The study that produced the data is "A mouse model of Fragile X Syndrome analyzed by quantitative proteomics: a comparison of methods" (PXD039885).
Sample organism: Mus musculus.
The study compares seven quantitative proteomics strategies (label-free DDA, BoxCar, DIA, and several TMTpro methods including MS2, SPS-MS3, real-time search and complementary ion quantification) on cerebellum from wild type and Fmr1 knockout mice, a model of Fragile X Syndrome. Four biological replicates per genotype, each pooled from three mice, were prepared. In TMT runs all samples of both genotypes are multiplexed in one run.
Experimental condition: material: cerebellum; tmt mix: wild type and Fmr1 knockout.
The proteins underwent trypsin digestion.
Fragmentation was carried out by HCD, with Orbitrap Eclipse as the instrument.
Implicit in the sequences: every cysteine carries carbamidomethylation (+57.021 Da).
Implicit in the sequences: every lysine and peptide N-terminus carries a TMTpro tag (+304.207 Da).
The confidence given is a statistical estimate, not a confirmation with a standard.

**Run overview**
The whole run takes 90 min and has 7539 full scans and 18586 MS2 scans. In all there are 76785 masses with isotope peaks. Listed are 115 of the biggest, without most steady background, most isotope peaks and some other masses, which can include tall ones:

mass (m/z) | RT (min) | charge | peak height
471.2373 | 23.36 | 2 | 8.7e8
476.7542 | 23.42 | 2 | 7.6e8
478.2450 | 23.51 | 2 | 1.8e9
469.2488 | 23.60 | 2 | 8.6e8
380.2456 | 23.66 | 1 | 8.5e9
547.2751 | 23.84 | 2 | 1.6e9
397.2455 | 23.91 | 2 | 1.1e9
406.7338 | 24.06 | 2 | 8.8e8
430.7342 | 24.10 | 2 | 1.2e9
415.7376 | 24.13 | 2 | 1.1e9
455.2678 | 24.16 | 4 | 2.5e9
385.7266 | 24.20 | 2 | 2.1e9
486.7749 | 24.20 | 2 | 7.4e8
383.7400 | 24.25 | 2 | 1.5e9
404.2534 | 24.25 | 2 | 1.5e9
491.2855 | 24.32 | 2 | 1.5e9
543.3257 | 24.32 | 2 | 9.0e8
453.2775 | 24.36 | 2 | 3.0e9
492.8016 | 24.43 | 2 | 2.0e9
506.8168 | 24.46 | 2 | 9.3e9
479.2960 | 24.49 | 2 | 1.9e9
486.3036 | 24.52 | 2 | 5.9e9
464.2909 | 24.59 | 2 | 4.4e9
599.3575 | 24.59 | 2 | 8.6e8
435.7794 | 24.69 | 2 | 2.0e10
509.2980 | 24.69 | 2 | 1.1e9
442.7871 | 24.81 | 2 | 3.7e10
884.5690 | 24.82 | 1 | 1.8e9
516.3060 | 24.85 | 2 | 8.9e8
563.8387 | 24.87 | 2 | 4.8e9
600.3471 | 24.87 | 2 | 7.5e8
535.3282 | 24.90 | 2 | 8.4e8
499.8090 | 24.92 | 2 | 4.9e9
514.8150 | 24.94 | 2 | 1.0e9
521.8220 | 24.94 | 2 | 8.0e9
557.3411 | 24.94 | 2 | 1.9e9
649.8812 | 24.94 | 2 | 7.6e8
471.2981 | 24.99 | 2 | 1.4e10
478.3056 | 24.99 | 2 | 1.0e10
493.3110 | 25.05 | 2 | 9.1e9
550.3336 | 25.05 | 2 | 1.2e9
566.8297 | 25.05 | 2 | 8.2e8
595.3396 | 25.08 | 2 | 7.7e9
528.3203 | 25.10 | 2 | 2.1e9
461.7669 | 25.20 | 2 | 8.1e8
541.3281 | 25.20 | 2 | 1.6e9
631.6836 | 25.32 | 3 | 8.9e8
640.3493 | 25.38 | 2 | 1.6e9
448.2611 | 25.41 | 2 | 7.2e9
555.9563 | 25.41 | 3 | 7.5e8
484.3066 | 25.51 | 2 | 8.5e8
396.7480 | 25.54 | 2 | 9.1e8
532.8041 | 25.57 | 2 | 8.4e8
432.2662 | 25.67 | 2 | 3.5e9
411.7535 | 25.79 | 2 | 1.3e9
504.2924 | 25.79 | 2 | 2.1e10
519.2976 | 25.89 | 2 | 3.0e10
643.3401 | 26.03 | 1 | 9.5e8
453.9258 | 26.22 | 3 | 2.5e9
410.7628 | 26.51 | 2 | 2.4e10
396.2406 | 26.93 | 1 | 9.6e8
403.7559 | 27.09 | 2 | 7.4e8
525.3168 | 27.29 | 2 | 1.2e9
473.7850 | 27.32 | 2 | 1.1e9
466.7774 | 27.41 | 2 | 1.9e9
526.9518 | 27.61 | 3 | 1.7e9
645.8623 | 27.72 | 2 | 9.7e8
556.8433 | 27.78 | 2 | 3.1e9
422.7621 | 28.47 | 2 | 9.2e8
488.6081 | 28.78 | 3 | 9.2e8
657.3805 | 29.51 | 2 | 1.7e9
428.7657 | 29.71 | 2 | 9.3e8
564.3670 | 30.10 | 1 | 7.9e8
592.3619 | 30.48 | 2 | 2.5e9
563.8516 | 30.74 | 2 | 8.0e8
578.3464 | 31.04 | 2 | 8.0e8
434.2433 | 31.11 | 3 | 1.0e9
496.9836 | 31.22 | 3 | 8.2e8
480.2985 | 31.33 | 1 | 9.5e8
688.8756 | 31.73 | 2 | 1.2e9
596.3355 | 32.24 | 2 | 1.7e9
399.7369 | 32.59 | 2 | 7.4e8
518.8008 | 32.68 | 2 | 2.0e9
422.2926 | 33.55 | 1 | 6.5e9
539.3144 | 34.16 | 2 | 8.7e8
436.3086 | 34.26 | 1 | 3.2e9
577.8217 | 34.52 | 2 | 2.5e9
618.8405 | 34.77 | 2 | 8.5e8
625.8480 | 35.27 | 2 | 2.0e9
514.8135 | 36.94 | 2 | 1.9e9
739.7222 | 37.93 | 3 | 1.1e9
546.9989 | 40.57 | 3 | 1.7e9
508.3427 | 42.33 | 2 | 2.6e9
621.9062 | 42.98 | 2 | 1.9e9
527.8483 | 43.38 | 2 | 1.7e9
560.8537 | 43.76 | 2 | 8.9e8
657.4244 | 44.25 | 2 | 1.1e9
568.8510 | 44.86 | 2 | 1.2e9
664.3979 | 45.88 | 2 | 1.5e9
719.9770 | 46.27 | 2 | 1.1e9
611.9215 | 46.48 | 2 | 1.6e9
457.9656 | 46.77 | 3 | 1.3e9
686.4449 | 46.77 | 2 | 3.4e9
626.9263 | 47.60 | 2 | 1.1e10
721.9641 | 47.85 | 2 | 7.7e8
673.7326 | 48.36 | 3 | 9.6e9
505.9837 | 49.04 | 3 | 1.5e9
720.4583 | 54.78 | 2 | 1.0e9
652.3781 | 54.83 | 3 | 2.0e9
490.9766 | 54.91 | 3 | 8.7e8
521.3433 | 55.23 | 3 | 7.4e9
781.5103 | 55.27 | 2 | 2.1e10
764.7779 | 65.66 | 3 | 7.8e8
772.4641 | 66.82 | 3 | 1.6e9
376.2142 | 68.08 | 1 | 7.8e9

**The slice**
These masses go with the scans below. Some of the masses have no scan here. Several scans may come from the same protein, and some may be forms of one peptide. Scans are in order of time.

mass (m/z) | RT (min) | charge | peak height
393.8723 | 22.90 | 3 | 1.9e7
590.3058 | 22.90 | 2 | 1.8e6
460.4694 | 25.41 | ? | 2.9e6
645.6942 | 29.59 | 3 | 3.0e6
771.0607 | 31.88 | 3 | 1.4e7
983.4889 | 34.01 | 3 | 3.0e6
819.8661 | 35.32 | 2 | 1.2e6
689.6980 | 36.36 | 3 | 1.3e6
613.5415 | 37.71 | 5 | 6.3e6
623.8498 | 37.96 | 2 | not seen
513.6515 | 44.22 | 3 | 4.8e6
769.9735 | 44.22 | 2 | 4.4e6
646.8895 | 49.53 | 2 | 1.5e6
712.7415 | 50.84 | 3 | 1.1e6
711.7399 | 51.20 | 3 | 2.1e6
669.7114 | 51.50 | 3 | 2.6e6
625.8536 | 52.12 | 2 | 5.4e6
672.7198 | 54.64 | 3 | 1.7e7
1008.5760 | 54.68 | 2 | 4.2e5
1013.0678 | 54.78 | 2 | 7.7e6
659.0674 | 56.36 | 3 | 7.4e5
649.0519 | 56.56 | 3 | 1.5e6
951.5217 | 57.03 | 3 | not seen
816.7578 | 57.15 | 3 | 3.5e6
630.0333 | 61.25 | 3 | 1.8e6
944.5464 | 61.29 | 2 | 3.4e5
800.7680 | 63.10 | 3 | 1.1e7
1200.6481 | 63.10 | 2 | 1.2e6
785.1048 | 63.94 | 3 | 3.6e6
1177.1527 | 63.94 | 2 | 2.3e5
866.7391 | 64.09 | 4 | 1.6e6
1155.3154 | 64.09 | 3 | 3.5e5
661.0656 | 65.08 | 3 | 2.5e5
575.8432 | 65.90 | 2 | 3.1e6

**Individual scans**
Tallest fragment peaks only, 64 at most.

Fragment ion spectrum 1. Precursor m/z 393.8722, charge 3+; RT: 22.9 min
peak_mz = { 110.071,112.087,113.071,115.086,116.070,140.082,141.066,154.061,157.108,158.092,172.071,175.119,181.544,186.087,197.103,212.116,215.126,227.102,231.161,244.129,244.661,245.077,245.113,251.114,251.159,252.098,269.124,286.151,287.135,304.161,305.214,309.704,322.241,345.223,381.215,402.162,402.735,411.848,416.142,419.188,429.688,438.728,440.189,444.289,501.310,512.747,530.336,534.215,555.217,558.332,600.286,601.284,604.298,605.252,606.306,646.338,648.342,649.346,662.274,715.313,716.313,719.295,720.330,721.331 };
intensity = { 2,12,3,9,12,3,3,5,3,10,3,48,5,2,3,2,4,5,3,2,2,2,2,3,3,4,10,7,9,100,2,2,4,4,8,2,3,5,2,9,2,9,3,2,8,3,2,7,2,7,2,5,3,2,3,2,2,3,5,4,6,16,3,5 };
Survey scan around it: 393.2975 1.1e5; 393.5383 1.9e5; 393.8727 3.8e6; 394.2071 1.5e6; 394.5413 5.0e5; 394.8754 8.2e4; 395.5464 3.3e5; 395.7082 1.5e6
Potential peptides: {"RGGADDER": "very high"}
From: Eukaryotic translation initiation factor 3 subunit A (Eif3a, P23116)
Annotated peaks: imm R-NH3 112.087; y1-H2O 157.108; y1-NH3 158.092; y1 175.119; internal GGA 186.087; b1^2+ 231.161; internal DE 245.077; b2-NH3^2+ 251.159; y2-H2O 286.151; y2-NH3 287.135; y2 304.161; cleaved tag 305.214; b5^2+ 381.215; y3-NH3 402.162; y3 419.188; b6^2+ 438.728; b2-NH3 501.310; y4 534.215; b3-NH3 558.332; y5 605.252; y6 662.274; y7 719.295

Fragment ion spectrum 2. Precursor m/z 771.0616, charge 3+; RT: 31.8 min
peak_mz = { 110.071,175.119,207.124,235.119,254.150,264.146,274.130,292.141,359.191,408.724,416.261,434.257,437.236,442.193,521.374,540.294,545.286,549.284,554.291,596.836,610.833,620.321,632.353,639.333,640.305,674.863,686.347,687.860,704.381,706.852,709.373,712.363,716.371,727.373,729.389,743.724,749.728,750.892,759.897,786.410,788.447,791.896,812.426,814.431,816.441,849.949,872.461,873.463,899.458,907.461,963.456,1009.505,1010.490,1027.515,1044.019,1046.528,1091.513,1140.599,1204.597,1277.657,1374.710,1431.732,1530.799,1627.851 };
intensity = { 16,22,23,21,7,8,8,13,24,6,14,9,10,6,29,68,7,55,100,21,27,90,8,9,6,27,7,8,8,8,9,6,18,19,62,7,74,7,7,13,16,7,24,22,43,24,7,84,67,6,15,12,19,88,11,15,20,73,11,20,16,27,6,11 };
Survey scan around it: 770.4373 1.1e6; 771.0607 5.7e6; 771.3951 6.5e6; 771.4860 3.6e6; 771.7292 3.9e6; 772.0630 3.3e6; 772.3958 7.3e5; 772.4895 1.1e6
Potential peptides: {"EDAPVGPHLQSM[+15.9949]PSEQIR": "very high"}
From: Eukaryotic translation initiation factor 3 subunit A (Eif3a, P23116)
Annotated peaks: imm H 110.071; y1 175.119; internal PH-CO 207.124; internal PH 235.119; internal PVG 254.150; internal GPH 292.141; y3 416.261; b1 434.257; internal PSEQ 442.193; b8-H2O^2+ 545.286; b2 549.284; b8^2+ 554.291; b9^2+ 610.833; b3 620.321; b10^2+ 674.863; b11-H2O^2+ 709.373; y6-NH3 712.363; y6 729.389; precursor-CH4SO^3+ 749.728; a5 788.447; b12^2+ 791.896; y7-CH4SO 812.426; b5 816.441; b6 873.463; y8-CH4SO 899.458; y8 963.456; y9-CH4SO 1027.515; y9 1091.513; y10-CH4SO 1140.599; y10 1204.597; y11-CH4SO 1277.657; y12-CH4SO 1374.710; y13-CH4SO 1431.732; y14-CH4SO 1530.799; y15-CH4SO 1627.851

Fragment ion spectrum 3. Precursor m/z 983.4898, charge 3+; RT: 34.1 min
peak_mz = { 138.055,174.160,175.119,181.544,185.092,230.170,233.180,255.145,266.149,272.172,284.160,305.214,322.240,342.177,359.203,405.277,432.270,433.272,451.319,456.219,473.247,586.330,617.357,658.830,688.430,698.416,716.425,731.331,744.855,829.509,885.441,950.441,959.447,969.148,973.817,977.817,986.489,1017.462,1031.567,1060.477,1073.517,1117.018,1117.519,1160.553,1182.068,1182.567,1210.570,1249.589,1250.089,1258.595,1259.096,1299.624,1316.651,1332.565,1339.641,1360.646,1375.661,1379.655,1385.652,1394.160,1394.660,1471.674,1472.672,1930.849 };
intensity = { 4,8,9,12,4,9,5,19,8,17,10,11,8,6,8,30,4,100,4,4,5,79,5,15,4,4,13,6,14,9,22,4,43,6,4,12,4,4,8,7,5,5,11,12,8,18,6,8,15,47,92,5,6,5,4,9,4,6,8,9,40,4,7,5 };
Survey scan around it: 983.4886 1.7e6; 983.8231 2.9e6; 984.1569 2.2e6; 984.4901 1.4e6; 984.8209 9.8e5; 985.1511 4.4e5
Potential peptides: {"QPSVISDASAAEGDRSSTPSDINSPR": "very high"}
From: Kazrin (Kazn, Q69ZS8)
Annotated peaks: y1 175.119; internal PS 185.092; y2-NH3 255.145; internal PSV-H2O 266.149; y2 272.172; internal PSV 284.160; cleaved tag 305.214; y3-NH3 342.177; y3 359.203; a1 405.277; b1 433.272; y4-NH3 456.219; y4 473.247; y5 586.330; b3 617.357; y12^2+ 658.830; a4 688.430; b4-H2O 698.416; b4 716.425; y14^2+ 744.855; b5 829.509; y8 885.441; y19-H2O^2+ 950.441; y19^2+ 959.447; precursor-NH3^3+ 977.817; y9 986.489; b7 1031.567; y21^2+ 1060.477; y10 1073.517; y22^2+ 1117.018; y22^2+ isotope 1117.519; y11 1160.553; b21^2+ 1182.068; b21^2+ isotope 1182.567; y25-H2O^2+ 1249.589; y25-NH3^2+ 1250.089; y25^2+ 1258.595; y25^2+ isotope 1259.096; y12-NH3 1299.624; y12 1316.651; y14-NH3 1471.674; y14-NH3 isotope 1472.672

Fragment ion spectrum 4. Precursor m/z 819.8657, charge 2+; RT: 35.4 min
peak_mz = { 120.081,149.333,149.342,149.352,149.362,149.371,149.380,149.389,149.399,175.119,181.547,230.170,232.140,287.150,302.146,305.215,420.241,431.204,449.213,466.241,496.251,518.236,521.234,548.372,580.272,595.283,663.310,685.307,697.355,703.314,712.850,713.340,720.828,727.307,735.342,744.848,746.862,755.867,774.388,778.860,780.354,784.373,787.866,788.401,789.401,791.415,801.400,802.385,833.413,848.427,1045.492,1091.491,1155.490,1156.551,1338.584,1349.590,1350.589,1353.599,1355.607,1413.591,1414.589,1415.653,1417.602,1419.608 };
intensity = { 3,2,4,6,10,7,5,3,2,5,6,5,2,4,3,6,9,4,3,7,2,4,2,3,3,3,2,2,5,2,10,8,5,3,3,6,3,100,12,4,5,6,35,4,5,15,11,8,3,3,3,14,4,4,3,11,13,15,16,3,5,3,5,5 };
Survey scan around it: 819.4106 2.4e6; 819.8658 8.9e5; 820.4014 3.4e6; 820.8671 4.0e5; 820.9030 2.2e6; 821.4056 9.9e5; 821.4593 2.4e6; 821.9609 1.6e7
Potential peptides: {"DCM[+15.9949]LGM[+15.9949]EFSGR": "high"}
From: Fatty acid synthase (Fasn, P19096)
Annotated peaks: imm F 120.081; y1 175.119; y2 232.140; y3-NH3 302.146; cleaved tag 305.215; b1 420.241; y4-NH3 449.213; y4 466.241; b2 580.272; y5 595.283; b3-CH4SO 663.310; b3 727.307; y7-CH4SO 735.342; precursor-CH4SO^2+ 787.866; b5-CH4SO 833.413; y8-CH4SO 848.427; b7-H2O 1155.490

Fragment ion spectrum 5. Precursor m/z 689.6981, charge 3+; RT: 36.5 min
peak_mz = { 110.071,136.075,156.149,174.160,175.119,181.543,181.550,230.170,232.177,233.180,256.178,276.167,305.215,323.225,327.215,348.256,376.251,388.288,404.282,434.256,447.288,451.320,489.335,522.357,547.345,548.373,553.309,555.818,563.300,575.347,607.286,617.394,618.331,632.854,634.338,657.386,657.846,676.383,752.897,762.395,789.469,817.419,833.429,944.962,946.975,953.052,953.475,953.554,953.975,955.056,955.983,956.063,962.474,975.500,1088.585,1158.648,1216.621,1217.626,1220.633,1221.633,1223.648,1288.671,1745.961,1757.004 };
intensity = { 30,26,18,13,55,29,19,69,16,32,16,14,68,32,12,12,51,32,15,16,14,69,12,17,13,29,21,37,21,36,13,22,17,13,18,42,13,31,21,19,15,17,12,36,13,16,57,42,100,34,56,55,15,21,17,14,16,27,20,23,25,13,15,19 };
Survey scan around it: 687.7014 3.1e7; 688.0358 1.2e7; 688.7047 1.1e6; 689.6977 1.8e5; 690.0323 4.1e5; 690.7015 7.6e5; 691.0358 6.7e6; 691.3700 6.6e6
Potential peptides: {"EEAQAEIEQYRLQR": "very high"}
From: V-type proton ATPase subunit G 1 (Atp6v1g1, Q9CR51)
Annotated peaks: imm Y 136.075; y1 175.119; cleaved tag 305.215; b1 434.256; y8^2+ 553.309; b2 563.300; b3 634.338; y12^2+ 752.897; b4 762.395; y13^2+ 817.419; b5 833.429; b6 962.474; y7-NH3 975.500; y8-NH3 1088.585; y9-NH3 1217.626; y10-NH3 1288.671

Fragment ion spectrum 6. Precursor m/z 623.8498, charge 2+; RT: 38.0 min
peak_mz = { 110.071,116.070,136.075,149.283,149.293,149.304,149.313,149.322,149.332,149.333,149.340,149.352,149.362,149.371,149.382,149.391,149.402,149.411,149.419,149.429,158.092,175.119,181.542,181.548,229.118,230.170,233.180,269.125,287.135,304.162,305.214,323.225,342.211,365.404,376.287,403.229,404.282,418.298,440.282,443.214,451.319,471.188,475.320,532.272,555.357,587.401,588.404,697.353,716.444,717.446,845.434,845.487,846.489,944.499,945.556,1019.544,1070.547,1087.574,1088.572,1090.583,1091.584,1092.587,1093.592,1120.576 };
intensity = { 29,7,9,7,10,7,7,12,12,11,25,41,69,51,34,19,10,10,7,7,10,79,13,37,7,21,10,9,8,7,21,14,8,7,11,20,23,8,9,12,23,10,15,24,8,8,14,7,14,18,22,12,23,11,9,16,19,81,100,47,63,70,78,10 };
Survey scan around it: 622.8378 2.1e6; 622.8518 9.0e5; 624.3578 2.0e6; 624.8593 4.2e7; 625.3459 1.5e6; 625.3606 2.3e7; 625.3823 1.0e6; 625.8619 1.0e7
Potential peptides: no peptide assigned

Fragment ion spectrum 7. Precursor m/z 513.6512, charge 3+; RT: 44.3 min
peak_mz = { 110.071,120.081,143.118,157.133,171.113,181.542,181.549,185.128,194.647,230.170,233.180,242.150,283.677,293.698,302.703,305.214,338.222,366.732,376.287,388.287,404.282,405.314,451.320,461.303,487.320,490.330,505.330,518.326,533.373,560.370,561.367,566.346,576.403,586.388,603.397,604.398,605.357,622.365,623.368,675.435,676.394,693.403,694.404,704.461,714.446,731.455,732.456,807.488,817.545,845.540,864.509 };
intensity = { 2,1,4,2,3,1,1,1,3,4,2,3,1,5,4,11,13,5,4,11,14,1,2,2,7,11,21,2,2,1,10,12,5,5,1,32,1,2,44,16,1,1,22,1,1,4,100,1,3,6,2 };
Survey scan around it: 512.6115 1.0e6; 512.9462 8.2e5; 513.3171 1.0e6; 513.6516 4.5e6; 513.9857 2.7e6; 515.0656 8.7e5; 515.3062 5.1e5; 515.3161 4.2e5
Potential peptides: {"VTVAGLAGKD": "very high"}
From: Parkinson disease protein 7 homolog (Park7, Q99LX0)
Annotated peaks: internal VA-CO 143.118; internal LA-CO 157.133; internal VA 171.113; internal LA 185.128; internal AGL 242.150; y2^2+ 283.677; cleaved tag 305.214; a1 376.287; b1 404.282; b2-H2O 487.320; internal GK 490.330; b2 505.330; internal AGK 561.367; y2 566.346; a3 576.403; b3-H2O 586.388; b3 604.398; y3-H2O 605.357; y3 623.368; b4 675.435; y4-H2O 676.394; y4 694.404; a5 704.461; b5-H2O 714.446; b5 732.456; y5 807.488; a6 817.545; b6 845.540; y6 864.509

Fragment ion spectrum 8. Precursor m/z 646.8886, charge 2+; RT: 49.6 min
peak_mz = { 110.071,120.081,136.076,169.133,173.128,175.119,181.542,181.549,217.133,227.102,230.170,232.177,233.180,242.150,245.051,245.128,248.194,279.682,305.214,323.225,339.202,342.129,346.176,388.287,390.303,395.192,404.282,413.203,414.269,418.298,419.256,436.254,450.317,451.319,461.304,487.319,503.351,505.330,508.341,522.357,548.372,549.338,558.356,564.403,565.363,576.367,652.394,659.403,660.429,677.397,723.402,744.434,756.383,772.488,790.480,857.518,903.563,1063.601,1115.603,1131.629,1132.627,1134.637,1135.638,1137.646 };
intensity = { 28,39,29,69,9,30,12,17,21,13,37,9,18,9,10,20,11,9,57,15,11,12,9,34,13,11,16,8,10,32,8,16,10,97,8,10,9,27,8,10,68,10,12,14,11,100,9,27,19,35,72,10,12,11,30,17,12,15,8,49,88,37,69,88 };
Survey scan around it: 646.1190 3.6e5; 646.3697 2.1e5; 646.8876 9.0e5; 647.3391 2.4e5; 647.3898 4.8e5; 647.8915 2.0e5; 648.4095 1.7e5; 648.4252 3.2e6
Potential peptides: {"MLQLIQSR": "high"}
From: Endoplasmic reticulum-Golgi intermediate compartment protein 2 (Ergic2, Q9CR89)
Annotated peaks: y1 175.119; cleaved tag 305.214; b1 436.254; b2 549.338; b3 677.397; y6 744.434; b4 790.480; y7 857.518; b5 903.563

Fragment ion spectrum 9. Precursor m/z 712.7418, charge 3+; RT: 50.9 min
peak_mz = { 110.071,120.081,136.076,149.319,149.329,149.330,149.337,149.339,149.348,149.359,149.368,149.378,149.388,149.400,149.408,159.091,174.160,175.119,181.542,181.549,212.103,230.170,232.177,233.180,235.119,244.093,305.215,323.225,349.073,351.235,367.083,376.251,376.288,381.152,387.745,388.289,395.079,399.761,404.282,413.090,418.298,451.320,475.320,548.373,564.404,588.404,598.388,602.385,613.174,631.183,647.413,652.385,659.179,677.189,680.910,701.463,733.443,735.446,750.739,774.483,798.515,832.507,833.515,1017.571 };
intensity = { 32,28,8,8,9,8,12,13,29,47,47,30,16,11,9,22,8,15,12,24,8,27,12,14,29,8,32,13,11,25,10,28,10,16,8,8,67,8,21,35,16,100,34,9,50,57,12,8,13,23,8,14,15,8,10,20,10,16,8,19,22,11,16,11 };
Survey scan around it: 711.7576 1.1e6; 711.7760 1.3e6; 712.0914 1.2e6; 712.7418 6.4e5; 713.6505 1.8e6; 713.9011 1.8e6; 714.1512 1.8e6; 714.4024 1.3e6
Potential peptides: {"AVLWQDSFSPHLK": "very high"}
From: Isoform 2 of Pumilio homolog 1 (Pum1, Q80U78-2) (or a close relative)
Annotated peaks: imm H 110.071; imm F 120.081; imm W 159.091; cleaved tag 305.215; y3^2+ 351.235; b1 376.251; y4^2+ 399.761; y1 451.320; b2 475.320; y2 564.404; b3 588.404; y3 701.463; b4 774.483; y4 798.515; b6 1017.571

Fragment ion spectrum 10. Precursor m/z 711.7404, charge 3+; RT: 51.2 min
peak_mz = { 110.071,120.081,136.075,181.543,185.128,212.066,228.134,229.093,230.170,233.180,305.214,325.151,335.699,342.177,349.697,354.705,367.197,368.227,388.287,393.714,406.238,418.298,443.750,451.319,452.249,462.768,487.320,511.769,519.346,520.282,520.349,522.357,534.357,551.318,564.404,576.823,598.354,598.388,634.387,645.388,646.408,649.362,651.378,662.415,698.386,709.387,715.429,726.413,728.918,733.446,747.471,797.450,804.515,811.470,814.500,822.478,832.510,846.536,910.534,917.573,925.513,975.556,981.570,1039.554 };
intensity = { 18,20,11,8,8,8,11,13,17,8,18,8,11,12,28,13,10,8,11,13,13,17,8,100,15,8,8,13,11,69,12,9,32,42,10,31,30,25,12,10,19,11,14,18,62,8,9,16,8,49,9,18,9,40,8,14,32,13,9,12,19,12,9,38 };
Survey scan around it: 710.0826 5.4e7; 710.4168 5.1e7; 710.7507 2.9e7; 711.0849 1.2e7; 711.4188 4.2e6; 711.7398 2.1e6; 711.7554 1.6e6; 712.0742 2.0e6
Potential peptides: {"M[+15.9949]VFINNIALAQM[+15.9949]K": "very high"}
From: Leucine-rich PPR motif-containing protein, mitochondrial (Lrpprc, Q6PB66)
Annotated peaks: imm F 120.081; cleaved tag 305.214; internal INN 342.177; y1 451.319; b1 452.249; b2-CH4SO 487.320; y2-CH4SO 534.357; b2 551.318; y2 598.354; b3-CH4SO 634.387; y3-CH4SO 662.415; b3 698.386; y3-NH3 709.387; y3 726.413; b4-CH4SO 747.471; y4 797.450; b4 811.470; y5-CH4SO 846.536; y5 910.534; y6-CH4SO 917.573; b5 925.513; b6-CH4SO 975.556; y6 981.570; b6 1039.554
Probably co-isolated: LLDSVPPTAISHFK (3+, m/z 711.76): y2 598.388; b3 646.408; b4 733.446; y4 822.478; b5 832.510

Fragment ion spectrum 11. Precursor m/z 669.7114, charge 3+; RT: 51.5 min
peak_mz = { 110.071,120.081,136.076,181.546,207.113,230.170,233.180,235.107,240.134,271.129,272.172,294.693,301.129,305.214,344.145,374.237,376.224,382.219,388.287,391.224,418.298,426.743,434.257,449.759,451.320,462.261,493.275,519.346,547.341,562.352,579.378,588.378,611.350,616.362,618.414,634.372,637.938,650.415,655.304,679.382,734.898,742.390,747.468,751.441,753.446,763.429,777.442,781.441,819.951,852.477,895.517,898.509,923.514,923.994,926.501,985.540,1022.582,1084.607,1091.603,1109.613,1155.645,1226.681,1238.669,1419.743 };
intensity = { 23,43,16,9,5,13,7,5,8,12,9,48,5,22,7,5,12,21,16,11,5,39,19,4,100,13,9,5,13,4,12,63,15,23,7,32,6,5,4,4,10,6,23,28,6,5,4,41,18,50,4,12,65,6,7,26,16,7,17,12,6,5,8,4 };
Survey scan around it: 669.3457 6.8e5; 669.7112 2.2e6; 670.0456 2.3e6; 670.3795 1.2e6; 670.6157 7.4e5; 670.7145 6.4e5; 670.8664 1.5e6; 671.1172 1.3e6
Potential peptides: {"ELSFAAVSFYHK": "very high"}
From: Fatty acid synthase (Fasn, P19096)
Annotated peaks: imm H 110.071; imm F 120.081; imm Y 136.076; internal SF-CO 207.113; internal SF 235.107; y2^2+ 294.693; internal YH 301.129; cleaved tag 305.214; y3^2+ 376.224; b1 434.257; y4^2+ 449.759; y1 451.320; y5^2+ 493.275; a2 519.346; b2 547.341; y2 588.378; b3-H2O 616.362; b3 634.372; y3 751.441; a4 753.446; b4-H2O 763.429; b4 781.441; b5 852.477; a6 895.517; y4 898.509; b6 923.514; y5 985.540; b7 1022.582; y6 1084.607; b8-H2O 1091.603; b8 1109.613; y7 1155.645; y8 1226.681; b9-H2O 1238.669; b10 1419.743

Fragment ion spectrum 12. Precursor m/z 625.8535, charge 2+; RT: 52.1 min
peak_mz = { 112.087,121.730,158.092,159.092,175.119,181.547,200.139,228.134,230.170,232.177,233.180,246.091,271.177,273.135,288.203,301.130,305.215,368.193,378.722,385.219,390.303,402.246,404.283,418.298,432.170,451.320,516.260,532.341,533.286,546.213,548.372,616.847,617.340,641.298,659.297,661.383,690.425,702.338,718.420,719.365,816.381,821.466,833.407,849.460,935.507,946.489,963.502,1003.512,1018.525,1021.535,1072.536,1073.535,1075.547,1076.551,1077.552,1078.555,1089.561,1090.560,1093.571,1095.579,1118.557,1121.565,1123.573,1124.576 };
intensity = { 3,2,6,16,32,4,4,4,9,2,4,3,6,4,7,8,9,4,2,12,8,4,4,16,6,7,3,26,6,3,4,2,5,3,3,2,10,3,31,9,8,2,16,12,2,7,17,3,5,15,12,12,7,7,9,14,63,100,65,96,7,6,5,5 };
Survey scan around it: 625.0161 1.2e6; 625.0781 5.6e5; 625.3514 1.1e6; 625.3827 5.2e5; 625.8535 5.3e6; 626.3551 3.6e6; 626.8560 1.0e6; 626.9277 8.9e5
Potential peptides: {"LNWMNLR": "very high"}
From: Retinal rod rhodopsin-sensitive cGMP 3',5'-cyclic phosphodiesterase subunit delta (Pde6d, O55057)
Annotated peaks: imm R-NH3 112.087; y1-NH3 158.092; imm W 159.092; y1 175.119; y2-NH3 271.177; y2 288.203; cleaved tag 305.215; y3-NH3 385.219; a1 390.303; y3 402.246; b1 418.298; internal NWM 432.170; y4-NH3 516.260; b2 532.341; y4 533.286; internal NWMN 546.213; precursor-H2O^2+ 616.847; precursor-NH3^2+ 617.340; a3 690.425; y5-NH3 702.338; b3 718.420; y5 719.365; y6-NH3 816.381; a4 821.466; y6 833.407; b4 849.460; a5 935.507; b5 963.502

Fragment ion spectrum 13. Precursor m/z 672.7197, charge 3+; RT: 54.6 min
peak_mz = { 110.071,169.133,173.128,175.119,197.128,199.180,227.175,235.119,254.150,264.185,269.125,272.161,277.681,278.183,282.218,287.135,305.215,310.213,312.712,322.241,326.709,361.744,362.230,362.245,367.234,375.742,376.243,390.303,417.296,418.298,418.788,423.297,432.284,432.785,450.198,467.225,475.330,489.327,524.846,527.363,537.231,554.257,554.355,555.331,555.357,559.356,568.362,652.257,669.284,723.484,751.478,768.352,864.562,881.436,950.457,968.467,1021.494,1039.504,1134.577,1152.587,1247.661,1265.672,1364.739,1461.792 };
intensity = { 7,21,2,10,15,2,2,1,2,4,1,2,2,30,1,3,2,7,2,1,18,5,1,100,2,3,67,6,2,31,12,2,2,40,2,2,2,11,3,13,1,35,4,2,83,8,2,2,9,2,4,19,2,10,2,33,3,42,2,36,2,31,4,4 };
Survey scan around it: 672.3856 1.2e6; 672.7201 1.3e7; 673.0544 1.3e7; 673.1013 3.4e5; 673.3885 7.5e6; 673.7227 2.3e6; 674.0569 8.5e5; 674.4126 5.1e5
Potential peptides: {"LHPVILASIVDSYER": "very high"}
From: Eukaryotic translation initiation factor 3 subunit F (Eif3f, Q9DCH4)
Annotated peaks: imm H 110.071; internal PV-CO 169.133; y1 175.119; internal PV 197.128; internal IL-CO 199.180; internal IL 227.175; internal HP 235.119; internal LAS-H2O 254.150; internal LAS 272.161; b2^2+ 278.183; y2-NH3 287.135; cleaved tag 305.215; internal PVI 310.213; b3^2+ 326.709; b4-H2O^2+ 367.234; b4^2+ 376.243; a1 390.303; b1 418.298; internal PVIL 423.297; b5^2+ 432.785; y3-NH3 450.198; y3 467.225; b6^2+ 489.327; b7^2+ 524.846; a2 527.363; y4-NH3 537.231; y4 554.257; b2 555.357; b8-H2O^2+ 559.356; b8^2+ 568.362; y5-NH3 652.257; y5 669.284; a4 723.484; b4 751.478; y6 768.352; b5 864.562; y7 881.436; y8-H2O 950.457; y8 968.467; y9-H2O 1021.494; y9 1039.504; y10-H2O 1134.577; y10 1152.587; y11-H2O 1247.661; y11 1265.672; y12 1364.739; y13 1461.792

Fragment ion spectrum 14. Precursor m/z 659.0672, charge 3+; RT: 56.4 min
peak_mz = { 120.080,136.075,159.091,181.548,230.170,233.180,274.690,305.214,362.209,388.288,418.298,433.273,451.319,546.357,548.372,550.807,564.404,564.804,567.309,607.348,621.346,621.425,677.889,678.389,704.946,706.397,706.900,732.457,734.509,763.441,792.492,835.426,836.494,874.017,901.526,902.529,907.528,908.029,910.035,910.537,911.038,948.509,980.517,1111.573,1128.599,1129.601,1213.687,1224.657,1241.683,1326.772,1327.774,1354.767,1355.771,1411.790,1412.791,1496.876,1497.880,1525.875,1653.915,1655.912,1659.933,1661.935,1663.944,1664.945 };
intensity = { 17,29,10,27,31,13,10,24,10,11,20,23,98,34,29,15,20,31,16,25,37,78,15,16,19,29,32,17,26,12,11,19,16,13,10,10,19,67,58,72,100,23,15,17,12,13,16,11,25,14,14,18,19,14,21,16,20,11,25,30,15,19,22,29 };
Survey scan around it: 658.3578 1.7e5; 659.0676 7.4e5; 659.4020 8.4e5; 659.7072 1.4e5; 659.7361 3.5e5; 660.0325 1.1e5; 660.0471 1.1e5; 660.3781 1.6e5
Potential peptides: {"FDRELYLIGIK": "very high"}
From: Phosphatidylinositol polyphosphate 5-phosphatase type IV (Inpp5e, Q9JII1)
Annotated peaks: imm F 120.080; imm Y 136.075; cleaved tag 305.214; b3^2+ 362.209; y1 451.319; y2 564.404; b6^2+ 564.804; b2 567.309; b7^2+ 621.346; y3 621.425; b8^2+ 677.889; b8^2+ isotope 678.389; y9^2+ 704.946; b9^2+ 706.397; b9^2+ isotope 706.900; y4 734.509; b4-NH3 835.426; b5-NH3 948.509; b6-NH3 1111.573; b6 1128.599; b6 isotope 1129.601; a7 1213.687; b7-NH3 1224.657; b7 1241.683; a8 1326.772; a8 isotope 1327.774; b8 1354.767; b8 isotope 1355.771; b9 1411.790; b9 isotope 1412.791

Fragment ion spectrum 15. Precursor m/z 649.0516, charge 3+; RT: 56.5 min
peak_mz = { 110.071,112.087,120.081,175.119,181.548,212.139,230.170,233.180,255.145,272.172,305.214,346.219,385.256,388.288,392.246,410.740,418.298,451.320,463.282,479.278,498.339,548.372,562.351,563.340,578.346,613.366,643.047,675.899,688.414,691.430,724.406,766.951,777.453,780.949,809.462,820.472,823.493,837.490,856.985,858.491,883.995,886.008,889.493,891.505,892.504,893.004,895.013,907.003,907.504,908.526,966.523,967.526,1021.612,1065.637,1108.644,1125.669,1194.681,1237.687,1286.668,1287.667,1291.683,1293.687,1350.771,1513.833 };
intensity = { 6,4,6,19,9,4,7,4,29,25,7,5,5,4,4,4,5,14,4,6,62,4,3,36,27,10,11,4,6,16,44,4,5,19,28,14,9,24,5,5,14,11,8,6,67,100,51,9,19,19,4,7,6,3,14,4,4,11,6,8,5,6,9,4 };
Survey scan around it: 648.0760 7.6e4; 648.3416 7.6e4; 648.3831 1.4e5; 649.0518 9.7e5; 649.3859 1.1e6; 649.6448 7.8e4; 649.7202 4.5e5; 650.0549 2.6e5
Potential peptides: {"SSVLESLVGRDLLPR": "very high"}
From: Dynamin-1-like protein (Dnm1l, Q8K1M6)
Annotated peaks: imm R-NH3 112.087; y1 175.119; y2-NH3 255.145; y2 272.172; cleaved tag 305.214; y3 385.256; b1 392.246; y8^2+ 463.282; b2 479.278; y4 498.339; y10^2+ 563.340; b3 578.346; y5 613.366; precursor-H2O^3+ 643.047; b4 691.430; b11^2+ 724.406; y14^2+ 777.453; b12^2+ 780.949; y7-NH3 809.462; b5 820.472; b13^2+ 837.490; b6-H2O 889.493; b6 907.504; y8-NH3 908.526; y9-NH3 1021.612; y10-NH3 1108.644; y10 1125.669; y11-NH3 1237.687; y12-NH3 1350.771

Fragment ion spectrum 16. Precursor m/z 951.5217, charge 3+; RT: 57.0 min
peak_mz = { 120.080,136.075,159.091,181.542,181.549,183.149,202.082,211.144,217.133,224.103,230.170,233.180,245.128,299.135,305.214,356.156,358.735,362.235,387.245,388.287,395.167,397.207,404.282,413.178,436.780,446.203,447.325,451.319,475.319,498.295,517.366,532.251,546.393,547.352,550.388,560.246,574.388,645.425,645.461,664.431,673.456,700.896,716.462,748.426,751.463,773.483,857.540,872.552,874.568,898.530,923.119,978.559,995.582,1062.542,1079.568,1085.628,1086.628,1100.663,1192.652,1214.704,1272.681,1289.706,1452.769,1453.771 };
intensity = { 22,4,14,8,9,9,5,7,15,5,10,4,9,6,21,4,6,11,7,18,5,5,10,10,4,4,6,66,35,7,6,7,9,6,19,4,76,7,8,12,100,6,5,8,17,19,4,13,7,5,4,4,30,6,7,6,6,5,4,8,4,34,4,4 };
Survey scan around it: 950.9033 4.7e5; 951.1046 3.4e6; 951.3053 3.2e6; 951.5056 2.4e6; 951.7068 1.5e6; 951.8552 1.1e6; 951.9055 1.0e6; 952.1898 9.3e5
Potential peptides: {"VLQAGVLDNWYPLQGGQGQVHLR": "very high"}
From: Extended synaptotagmin-1 (Esyt1, Q3U7R1)
Annotated peaks: imm Y 136.075; imm W 159.091; cleaved tag 305.214; b1 404.282; b2 517.366; b3 645.425; b4 716.462; b5 773.483; b6 872.552; y10-NH3 1062.542; y10 1079.568; b8 1100.663; y11 1192.652; b9 1214.704; y12-NH3 1272.681; y12 1289.706; y13 1452.769; y13 isotope 1453.771

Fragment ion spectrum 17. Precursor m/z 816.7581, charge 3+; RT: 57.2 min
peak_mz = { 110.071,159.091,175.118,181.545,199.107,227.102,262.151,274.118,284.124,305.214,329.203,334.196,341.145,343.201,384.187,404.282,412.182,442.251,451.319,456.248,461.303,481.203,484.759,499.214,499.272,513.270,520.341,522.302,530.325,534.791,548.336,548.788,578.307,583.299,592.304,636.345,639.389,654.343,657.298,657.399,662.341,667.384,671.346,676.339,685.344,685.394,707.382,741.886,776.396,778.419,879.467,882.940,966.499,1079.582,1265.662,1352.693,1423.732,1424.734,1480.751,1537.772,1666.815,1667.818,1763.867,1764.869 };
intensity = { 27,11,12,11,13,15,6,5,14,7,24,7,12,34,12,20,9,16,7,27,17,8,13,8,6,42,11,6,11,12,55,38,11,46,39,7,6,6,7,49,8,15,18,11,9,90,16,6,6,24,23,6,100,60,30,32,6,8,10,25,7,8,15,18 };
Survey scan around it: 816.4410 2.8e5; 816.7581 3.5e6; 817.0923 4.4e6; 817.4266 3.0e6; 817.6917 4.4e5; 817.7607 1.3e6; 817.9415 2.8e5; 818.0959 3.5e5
Potential peptides: {"VGSHPEGGASWLSTAANFLSR": "very high"}
From: Armadillo repeat-containing protein 1 (Armc1, Q9D7A8)
Annotated peaks: imm H 110.071; imm W 159.091; y1 175.118; internal PE-CO 199.107; internal PE 227.102; y2 262.151; internal SW 274.118; internal PEG 284.124; cleaved tag 305.214; b4-H2O^2+ 334.196; internal PEGG 341.145; b4^2+ 343.201; b1 404.282; internal PEGGA 412.182; b6^2+ 456.248; b2 461.303; b7^2+ 484.759; internal PEGGAS 499.214; b8^2+ 513.270; a3 520.341; y4 522.302; b3-H2O 530.325; b3 548.336; b9^2+ 548.788; b10-H2O^2+ 583.299; b10^2+ 592.304; y5 636.345; a4 657.399; b4-H2O 667.384; b11-H2O^2+ 676.339; b11^2+ 685.344; b4 685.394; y6 707.382; b12^2+ 741.886; b13-H2O^2+ 776.396; y7 778.419; y8 879.467; y9 966.499; y10 1079.582; y11 1265.662; y12 1352.693; y13 1423.732; y13 isotope 1424.734; y14 1480.751; y15 1537.772; y16 1666.815; y16 isotope 1667.818; y17 1763.867; y17 isotope 1764.869

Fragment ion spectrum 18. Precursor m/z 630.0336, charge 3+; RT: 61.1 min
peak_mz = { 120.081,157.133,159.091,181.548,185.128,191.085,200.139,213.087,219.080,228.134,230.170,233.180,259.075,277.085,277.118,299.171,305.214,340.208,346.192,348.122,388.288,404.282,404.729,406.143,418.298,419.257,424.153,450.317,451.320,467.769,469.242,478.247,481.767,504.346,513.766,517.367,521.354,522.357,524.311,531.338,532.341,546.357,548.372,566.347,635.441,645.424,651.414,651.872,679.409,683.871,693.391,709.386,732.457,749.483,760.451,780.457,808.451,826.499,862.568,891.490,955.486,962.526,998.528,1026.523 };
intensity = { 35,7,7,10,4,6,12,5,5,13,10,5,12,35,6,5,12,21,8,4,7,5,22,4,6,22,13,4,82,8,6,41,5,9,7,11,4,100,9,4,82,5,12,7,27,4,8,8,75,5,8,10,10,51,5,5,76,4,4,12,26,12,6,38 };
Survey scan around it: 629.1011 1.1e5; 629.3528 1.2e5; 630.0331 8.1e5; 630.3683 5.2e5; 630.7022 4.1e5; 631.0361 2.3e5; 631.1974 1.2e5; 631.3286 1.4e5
Potential peptides: {"NLFEM[+15.9949]AINLAK": "very high"}
From: Vacuolar protein sorting-associated protein 11 homolog (Vps11, Q91W86)
Annotated peaks: imm F 120.081; internal AI-CO 157.133; internal AI 185.128; internal M[+15.9949]A-CO 191.085; internal IN-CO 200.139; internal M[+15.9949]A 219.080; internal IN 228.134; internal EM[+15.9949]-H2O 259.075; internal EM[+15.9949] 277.085; internal FE 277.118; internal AIN 299.171; cleaved tag 305.214; internal EM[+15.9949]A 348.122; internal FEM[+15.9949]-H2O 406.143; b1 419.257; internal FEM[+15.9949] 424.153; y1 451.320; a2 504.346; y2 522.357; b2 532.341; y3 635.441; a3 651.414; b3 679.409; y4-NH3 732.457; y4 749.483; a4 780.457; b4 808.451; y5 862.568; b5-CH4SO 891.490; b5 955.486; b6-CH4SO 962.526; a6 998.528; b6 1026.523

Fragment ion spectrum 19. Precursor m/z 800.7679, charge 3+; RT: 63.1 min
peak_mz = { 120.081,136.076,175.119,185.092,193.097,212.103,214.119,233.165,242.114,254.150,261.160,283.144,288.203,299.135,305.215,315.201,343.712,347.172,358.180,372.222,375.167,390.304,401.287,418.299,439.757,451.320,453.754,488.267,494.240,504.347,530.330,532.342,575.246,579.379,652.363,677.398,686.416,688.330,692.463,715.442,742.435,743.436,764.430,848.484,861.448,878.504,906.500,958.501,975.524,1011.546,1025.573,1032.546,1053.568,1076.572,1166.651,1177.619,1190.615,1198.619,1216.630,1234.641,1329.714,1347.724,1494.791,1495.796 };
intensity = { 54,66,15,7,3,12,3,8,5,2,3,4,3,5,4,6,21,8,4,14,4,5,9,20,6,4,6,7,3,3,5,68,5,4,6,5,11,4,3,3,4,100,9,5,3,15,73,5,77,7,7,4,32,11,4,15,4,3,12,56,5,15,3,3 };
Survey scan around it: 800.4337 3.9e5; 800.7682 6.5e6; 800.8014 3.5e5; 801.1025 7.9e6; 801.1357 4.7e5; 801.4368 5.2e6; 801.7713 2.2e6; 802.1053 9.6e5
Potential peptides: {"LNPGGYFIGTTPNSFELIR": "very high"}
From: mRNA cap guanine-N(7) methyltransferase (Rnmt, Q9D0L8)
Annotated peaks: imm F 120.081; imm Y 136.076; y1 175.119; internal NP 212.103; internal FI-CO 233.165; internal FI 261.160; y2 288.203; internal PNS 299.135; cleaved tag 305.215; internal PGGY 375.167; a1 390.304; y3 401.287; b1 418.299; y8^2+ 488.267; a2 504.347; y4 530.330; b2 532.342; internal PNSFE 575.246; y5 677.398; b4 686.416; internal PNSFEL 688.330; a5 715.442; b5 743.436; y6 764.430; y7-NH3 861.448; a6 878.504; b6 906.500; y8-NH3 958.501; y8 975.524; a7 1025.573; b7 1053.568; y9 1076.572; b8 1166.651; y10 1177.619; y11-H2O 1216.630; y11 1234.641; y12-H2O 1329.714; y12 1347.724; y13 1494.791; y13 isotope 1495.796

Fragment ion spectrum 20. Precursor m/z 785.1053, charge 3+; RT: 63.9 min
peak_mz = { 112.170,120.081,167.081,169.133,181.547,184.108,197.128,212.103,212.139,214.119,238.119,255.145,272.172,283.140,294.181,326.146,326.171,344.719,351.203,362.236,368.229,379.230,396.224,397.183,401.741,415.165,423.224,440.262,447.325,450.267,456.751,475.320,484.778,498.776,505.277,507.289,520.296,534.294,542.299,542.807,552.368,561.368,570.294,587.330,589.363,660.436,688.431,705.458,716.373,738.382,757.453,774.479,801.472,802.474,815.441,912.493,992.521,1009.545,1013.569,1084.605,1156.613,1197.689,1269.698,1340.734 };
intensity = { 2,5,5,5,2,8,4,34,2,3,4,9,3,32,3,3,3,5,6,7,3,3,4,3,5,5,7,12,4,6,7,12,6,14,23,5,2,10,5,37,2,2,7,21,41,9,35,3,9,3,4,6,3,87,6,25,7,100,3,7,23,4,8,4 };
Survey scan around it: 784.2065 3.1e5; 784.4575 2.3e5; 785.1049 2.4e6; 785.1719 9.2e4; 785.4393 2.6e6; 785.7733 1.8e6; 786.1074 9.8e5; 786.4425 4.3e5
Potential peptides: {"GINVNPNALFPPVEFPAPR": "very high"}
From: Fatty acid synthase (Fasn, P19096)
Annotated peaks: imm F 120.081; internal PV-CO 169.133; internal NP-CO 184.108; internal PV 197.128; internal NP 212.103; internal NV 214.119; y2-NH3 255.145; y2 272.172; internal PNA 283.140; internal PPV 294.181; internal NPN 326.146; internal PVE 326.171; b1 362.236; internal PNAL 396.224; internal NPNA 397.183; internal PPVE 423.224; y4 440.262; a2 447.325; y8^2+ 456.751; b2 475.320; y9^2+ 505.277; a3 561.368; internal PPVEF 570.294; y5 587.330; b3 589.363; a4 660.436; b4 688.431; y6 716.373; a5 774.479; b5 802.474; y7 815.441; y8 912.493; y9-NH3 992.521; y9 1009.545; b7 1013.569; b8 1084.605; y10 1156.613; b9 1197.689; y11 1269.698; y12 1340.734

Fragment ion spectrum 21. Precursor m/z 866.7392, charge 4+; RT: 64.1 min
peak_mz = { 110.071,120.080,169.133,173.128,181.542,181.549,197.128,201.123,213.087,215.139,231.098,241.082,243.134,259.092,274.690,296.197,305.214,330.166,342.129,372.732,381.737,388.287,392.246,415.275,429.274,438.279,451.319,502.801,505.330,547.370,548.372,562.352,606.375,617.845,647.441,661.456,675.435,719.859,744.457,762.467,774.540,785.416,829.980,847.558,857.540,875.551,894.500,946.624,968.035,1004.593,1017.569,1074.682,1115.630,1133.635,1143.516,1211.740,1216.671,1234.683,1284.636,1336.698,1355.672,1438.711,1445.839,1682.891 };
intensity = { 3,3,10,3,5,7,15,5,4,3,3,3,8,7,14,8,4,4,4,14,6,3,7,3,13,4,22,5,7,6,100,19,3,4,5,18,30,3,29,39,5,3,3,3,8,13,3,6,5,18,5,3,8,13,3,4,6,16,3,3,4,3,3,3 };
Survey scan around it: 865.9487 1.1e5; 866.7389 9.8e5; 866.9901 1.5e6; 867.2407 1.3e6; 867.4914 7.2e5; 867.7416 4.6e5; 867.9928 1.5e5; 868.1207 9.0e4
Potential peptides: {"SLGLSLEETPVVFENVSFHQATILPK": "very high"}
From: Fatty acid synthase (Fasn, P19096)
Annotated peaks: imm H 110.071; imm F 120.080; internal PV-CO 169.133; internal LS-CO 173.128; internal PV 197.128; internal LS 201.123; internal ET-H2O 213.087; internal TI 215.139; internal ET 231.098; internal EE-H2O 241.082; internal LE 243.134; internal EE 259.092; y2^2+ 274.690; internal PVV 296.197; cleaved tag 305.214; internal SLE 330.166; b1 392.246; y1 451.319; b2 505.330; y2 548.372; b3 562.352; y8^2+ 606.375; a4 647.441; y3 661.456; b4 675.435; b5-H2O 744.457; b5 762.467; y4 774.540; y12^2+ 829.980; a6 847.558; b6-H2O 857.540; b6 875.551; y13^2+ 894.500; y6 946.624; y14^2+ 968.035; b7 1004.593; y15^2+ 1017.569; y7 1074.682; y17^2+ 1115.630; b8 1133.635; y8 1211.740; b9-H2O 1216.671; b9 1234.683; b22-H2O^2+ 1336.698; y10 1445.839

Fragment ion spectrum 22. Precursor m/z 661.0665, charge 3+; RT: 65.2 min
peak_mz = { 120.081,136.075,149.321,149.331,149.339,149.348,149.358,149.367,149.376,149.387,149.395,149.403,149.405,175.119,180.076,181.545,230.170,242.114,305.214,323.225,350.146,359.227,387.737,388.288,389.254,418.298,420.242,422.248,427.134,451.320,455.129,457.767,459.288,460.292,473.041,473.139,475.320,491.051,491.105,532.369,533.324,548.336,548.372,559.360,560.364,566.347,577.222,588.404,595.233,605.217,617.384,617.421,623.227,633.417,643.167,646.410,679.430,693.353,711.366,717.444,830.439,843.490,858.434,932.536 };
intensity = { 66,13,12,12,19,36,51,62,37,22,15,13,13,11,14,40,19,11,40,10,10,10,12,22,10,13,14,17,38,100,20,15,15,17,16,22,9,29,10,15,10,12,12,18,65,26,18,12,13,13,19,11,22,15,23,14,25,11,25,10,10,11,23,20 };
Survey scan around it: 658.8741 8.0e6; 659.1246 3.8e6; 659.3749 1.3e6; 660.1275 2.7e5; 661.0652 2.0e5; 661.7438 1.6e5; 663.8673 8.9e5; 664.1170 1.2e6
Potential peptides: {"IDLAGSALSGILDK": "high"}
From: SH3 domain-containing kinase-binding protein 1 (Sh3kbp1, Q8R550)
Annotated peaks: cleaved tag 305.214; b1 418.298; y1 451.320; b2 533.324; y2-H2O 548.336; y2 566.347; b3 646.410; y3 679.430; b4 717.444; b6-H2O 843.490; b7 932.536

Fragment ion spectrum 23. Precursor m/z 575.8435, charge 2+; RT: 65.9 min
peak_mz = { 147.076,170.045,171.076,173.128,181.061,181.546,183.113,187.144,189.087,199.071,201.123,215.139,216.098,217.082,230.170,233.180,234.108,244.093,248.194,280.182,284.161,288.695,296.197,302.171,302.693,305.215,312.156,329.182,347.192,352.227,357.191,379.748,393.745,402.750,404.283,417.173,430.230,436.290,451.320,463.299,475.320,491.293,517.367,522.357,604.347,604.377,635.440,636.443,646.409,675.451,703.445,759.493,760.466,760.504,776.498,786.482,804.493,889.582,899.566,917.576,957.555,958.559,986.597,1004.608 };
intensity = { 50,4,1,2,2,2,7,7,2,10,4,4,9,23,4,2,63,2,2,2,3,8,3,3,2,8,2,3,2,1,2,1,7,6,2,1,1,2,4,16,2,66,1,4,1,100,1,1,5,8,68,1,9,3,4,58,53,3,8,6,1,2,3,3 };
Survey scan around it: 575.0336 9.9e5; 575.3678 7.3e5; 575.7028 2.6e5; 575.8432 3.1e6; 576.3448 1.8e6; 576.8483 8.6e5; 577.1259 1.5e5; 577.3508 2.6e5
Potential peptides: {"WLVTLSQ": "very high"}
From: Protein prenyltransferase alpha subunit repeat containing 1 (Ptar1, A0A494B9V8)
Annotated peaks: y1 147.076; internal VT-CO 173.128; internal VT-H2O 183.113; internal TL-CO 187.144; internal VT 201.123; internal TL 215.139; y2-H2O 216.098; y2-NH3 217.082; y2 234.108; internal TLS-H2O 284.161; internal TLS 302.171; cleaved tag 305.215; y3-H2O 329.182; y3 347.192; y4-H2O 430.230; a1 463.299; b1 491.293; b2 604.377; a3 675.451; b3 703.445; a4 776.498; b4-H2O 786.482; b4 804.493; a5 889.582; b5-H2O 899.566; b5 917.576; b6-H2O 986.597; b6 1004.608

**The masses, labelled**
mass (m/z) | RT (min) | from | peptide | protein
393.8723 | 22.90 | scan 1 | RGGADDER | Eif3a
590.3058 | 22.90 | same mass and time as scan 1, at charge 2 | RGGADDER | Eif3a
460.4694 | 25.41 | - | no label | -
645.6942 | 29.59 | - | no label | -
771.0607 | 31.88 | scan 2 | EDAPVGPHLQSM[+15.9949]PSEQIR | Eif3a
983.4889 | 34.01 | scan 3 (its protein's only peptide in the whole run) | QPSVISDASAAEGDRSSTPSDINSPR | Kazn (rests on one peptide)
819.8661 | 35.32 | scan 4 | DCM[+15.9949]LGM[+15.9949]EFSGR | Fasn
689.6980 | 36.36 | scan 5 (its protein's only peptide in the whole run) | EEAQAEIEQYRLQR | Atp6v1g1 (rests on one peptide)
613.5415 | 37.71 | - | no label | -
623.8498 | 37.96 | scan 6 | no label | -
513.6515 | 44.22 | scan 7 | VTVAGLAGKD | Park7
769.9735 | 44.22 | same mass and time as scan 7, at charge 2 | VTVAGLAGKD | Park7
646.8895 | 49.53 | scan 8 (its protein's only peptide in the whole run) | MLQLIQSR | Ergic2 (rests on one peptide)
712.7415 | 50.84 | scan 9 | AVLWQDSFSPHLK | Pum1 (or a close relative)
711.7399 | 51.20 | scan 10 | M[+15.9949]VFINNIALAQM[+15.9949]K | Lrpprc
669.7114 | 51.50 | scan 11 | ELSFAAVSFYHK | Fasn
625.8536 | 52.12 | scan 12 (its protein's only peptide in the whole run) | LNWMNLR | Pde6d (rests on one peptide)
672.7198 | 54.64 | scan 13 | LHPVILASIVDSYER | Eif3f
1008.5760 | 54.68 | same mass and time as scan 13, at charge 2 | LHPVILASIVDSYER | Eif3f
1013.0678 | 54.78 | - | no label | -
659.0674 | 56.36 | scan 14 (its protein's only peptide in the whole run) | FDRELYLIGIK | Inpp5e (rests on one peptide)
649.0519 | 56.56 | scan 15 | SSVLESLVGRDLLPR | Dnm1l
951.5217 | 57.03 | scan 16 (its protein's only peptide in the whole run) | VLQAGVLDNWYPLQGGQGQVHLR | Esyt1 (rests on one peptide)
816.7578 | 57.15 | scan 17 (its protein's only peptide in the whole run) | VGSHPEGGASWLSTAANFLSR | Armc1 (rests on one peptide)
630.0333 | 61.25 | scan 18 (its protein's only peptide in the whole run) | NLFEM[+15.9949]AINLAK | Vps11 (rests on one peptide)
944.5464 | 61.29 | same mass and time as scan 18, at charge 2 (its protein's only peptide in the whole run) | NLFEM[+15.9949]AINLAK | Vps11 (rests on one peptide)
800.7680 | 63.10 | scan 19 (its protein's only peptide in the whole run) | LNPGGYFIGTTPNSFELIR | Rnmt (rests on one peptide)
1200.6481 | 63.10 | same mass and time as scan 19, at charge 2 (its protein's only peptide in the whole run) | LNPGGYFIGTTPNSFELIR | Rnmt (rests on one peptide)
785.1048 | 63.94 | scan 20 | GINVNPNALFPPVEFPAPR | Fasn
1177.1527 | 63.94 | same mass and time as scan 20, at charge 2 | GINVNPNALFPPVEFPAPR | Fasn
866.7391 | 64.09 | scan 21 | SLGLSLEETPVVFENVSFHQATILPK | Fasn
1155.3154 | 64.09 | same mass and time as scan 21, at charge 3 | SLGLSLEETPVVFENVSFHQATILPK | Fasn
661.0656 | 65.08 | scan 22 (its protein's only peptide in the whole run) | IDLAGSALSGILDK | Sh3kbp1 (rests on one peptide)
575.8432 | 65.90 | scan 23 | WLVTLSQ | Ptar1

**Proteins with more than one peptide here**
- Scans 1 and 2: 2 peptides of Eukaryotic translation initiation factor 3 subunit A (Eif3a, P23116). These scans cover residues 503-520 and 1050-1057 of its 1344 residues.
- Scans 4, 11, 20 and 21: 4 peptides of Fatty acid synthase (Fasn, P19096). These scans cover residues 807-825, 902-927, 1589-1599 and 2408-2419 of its 2504 residues.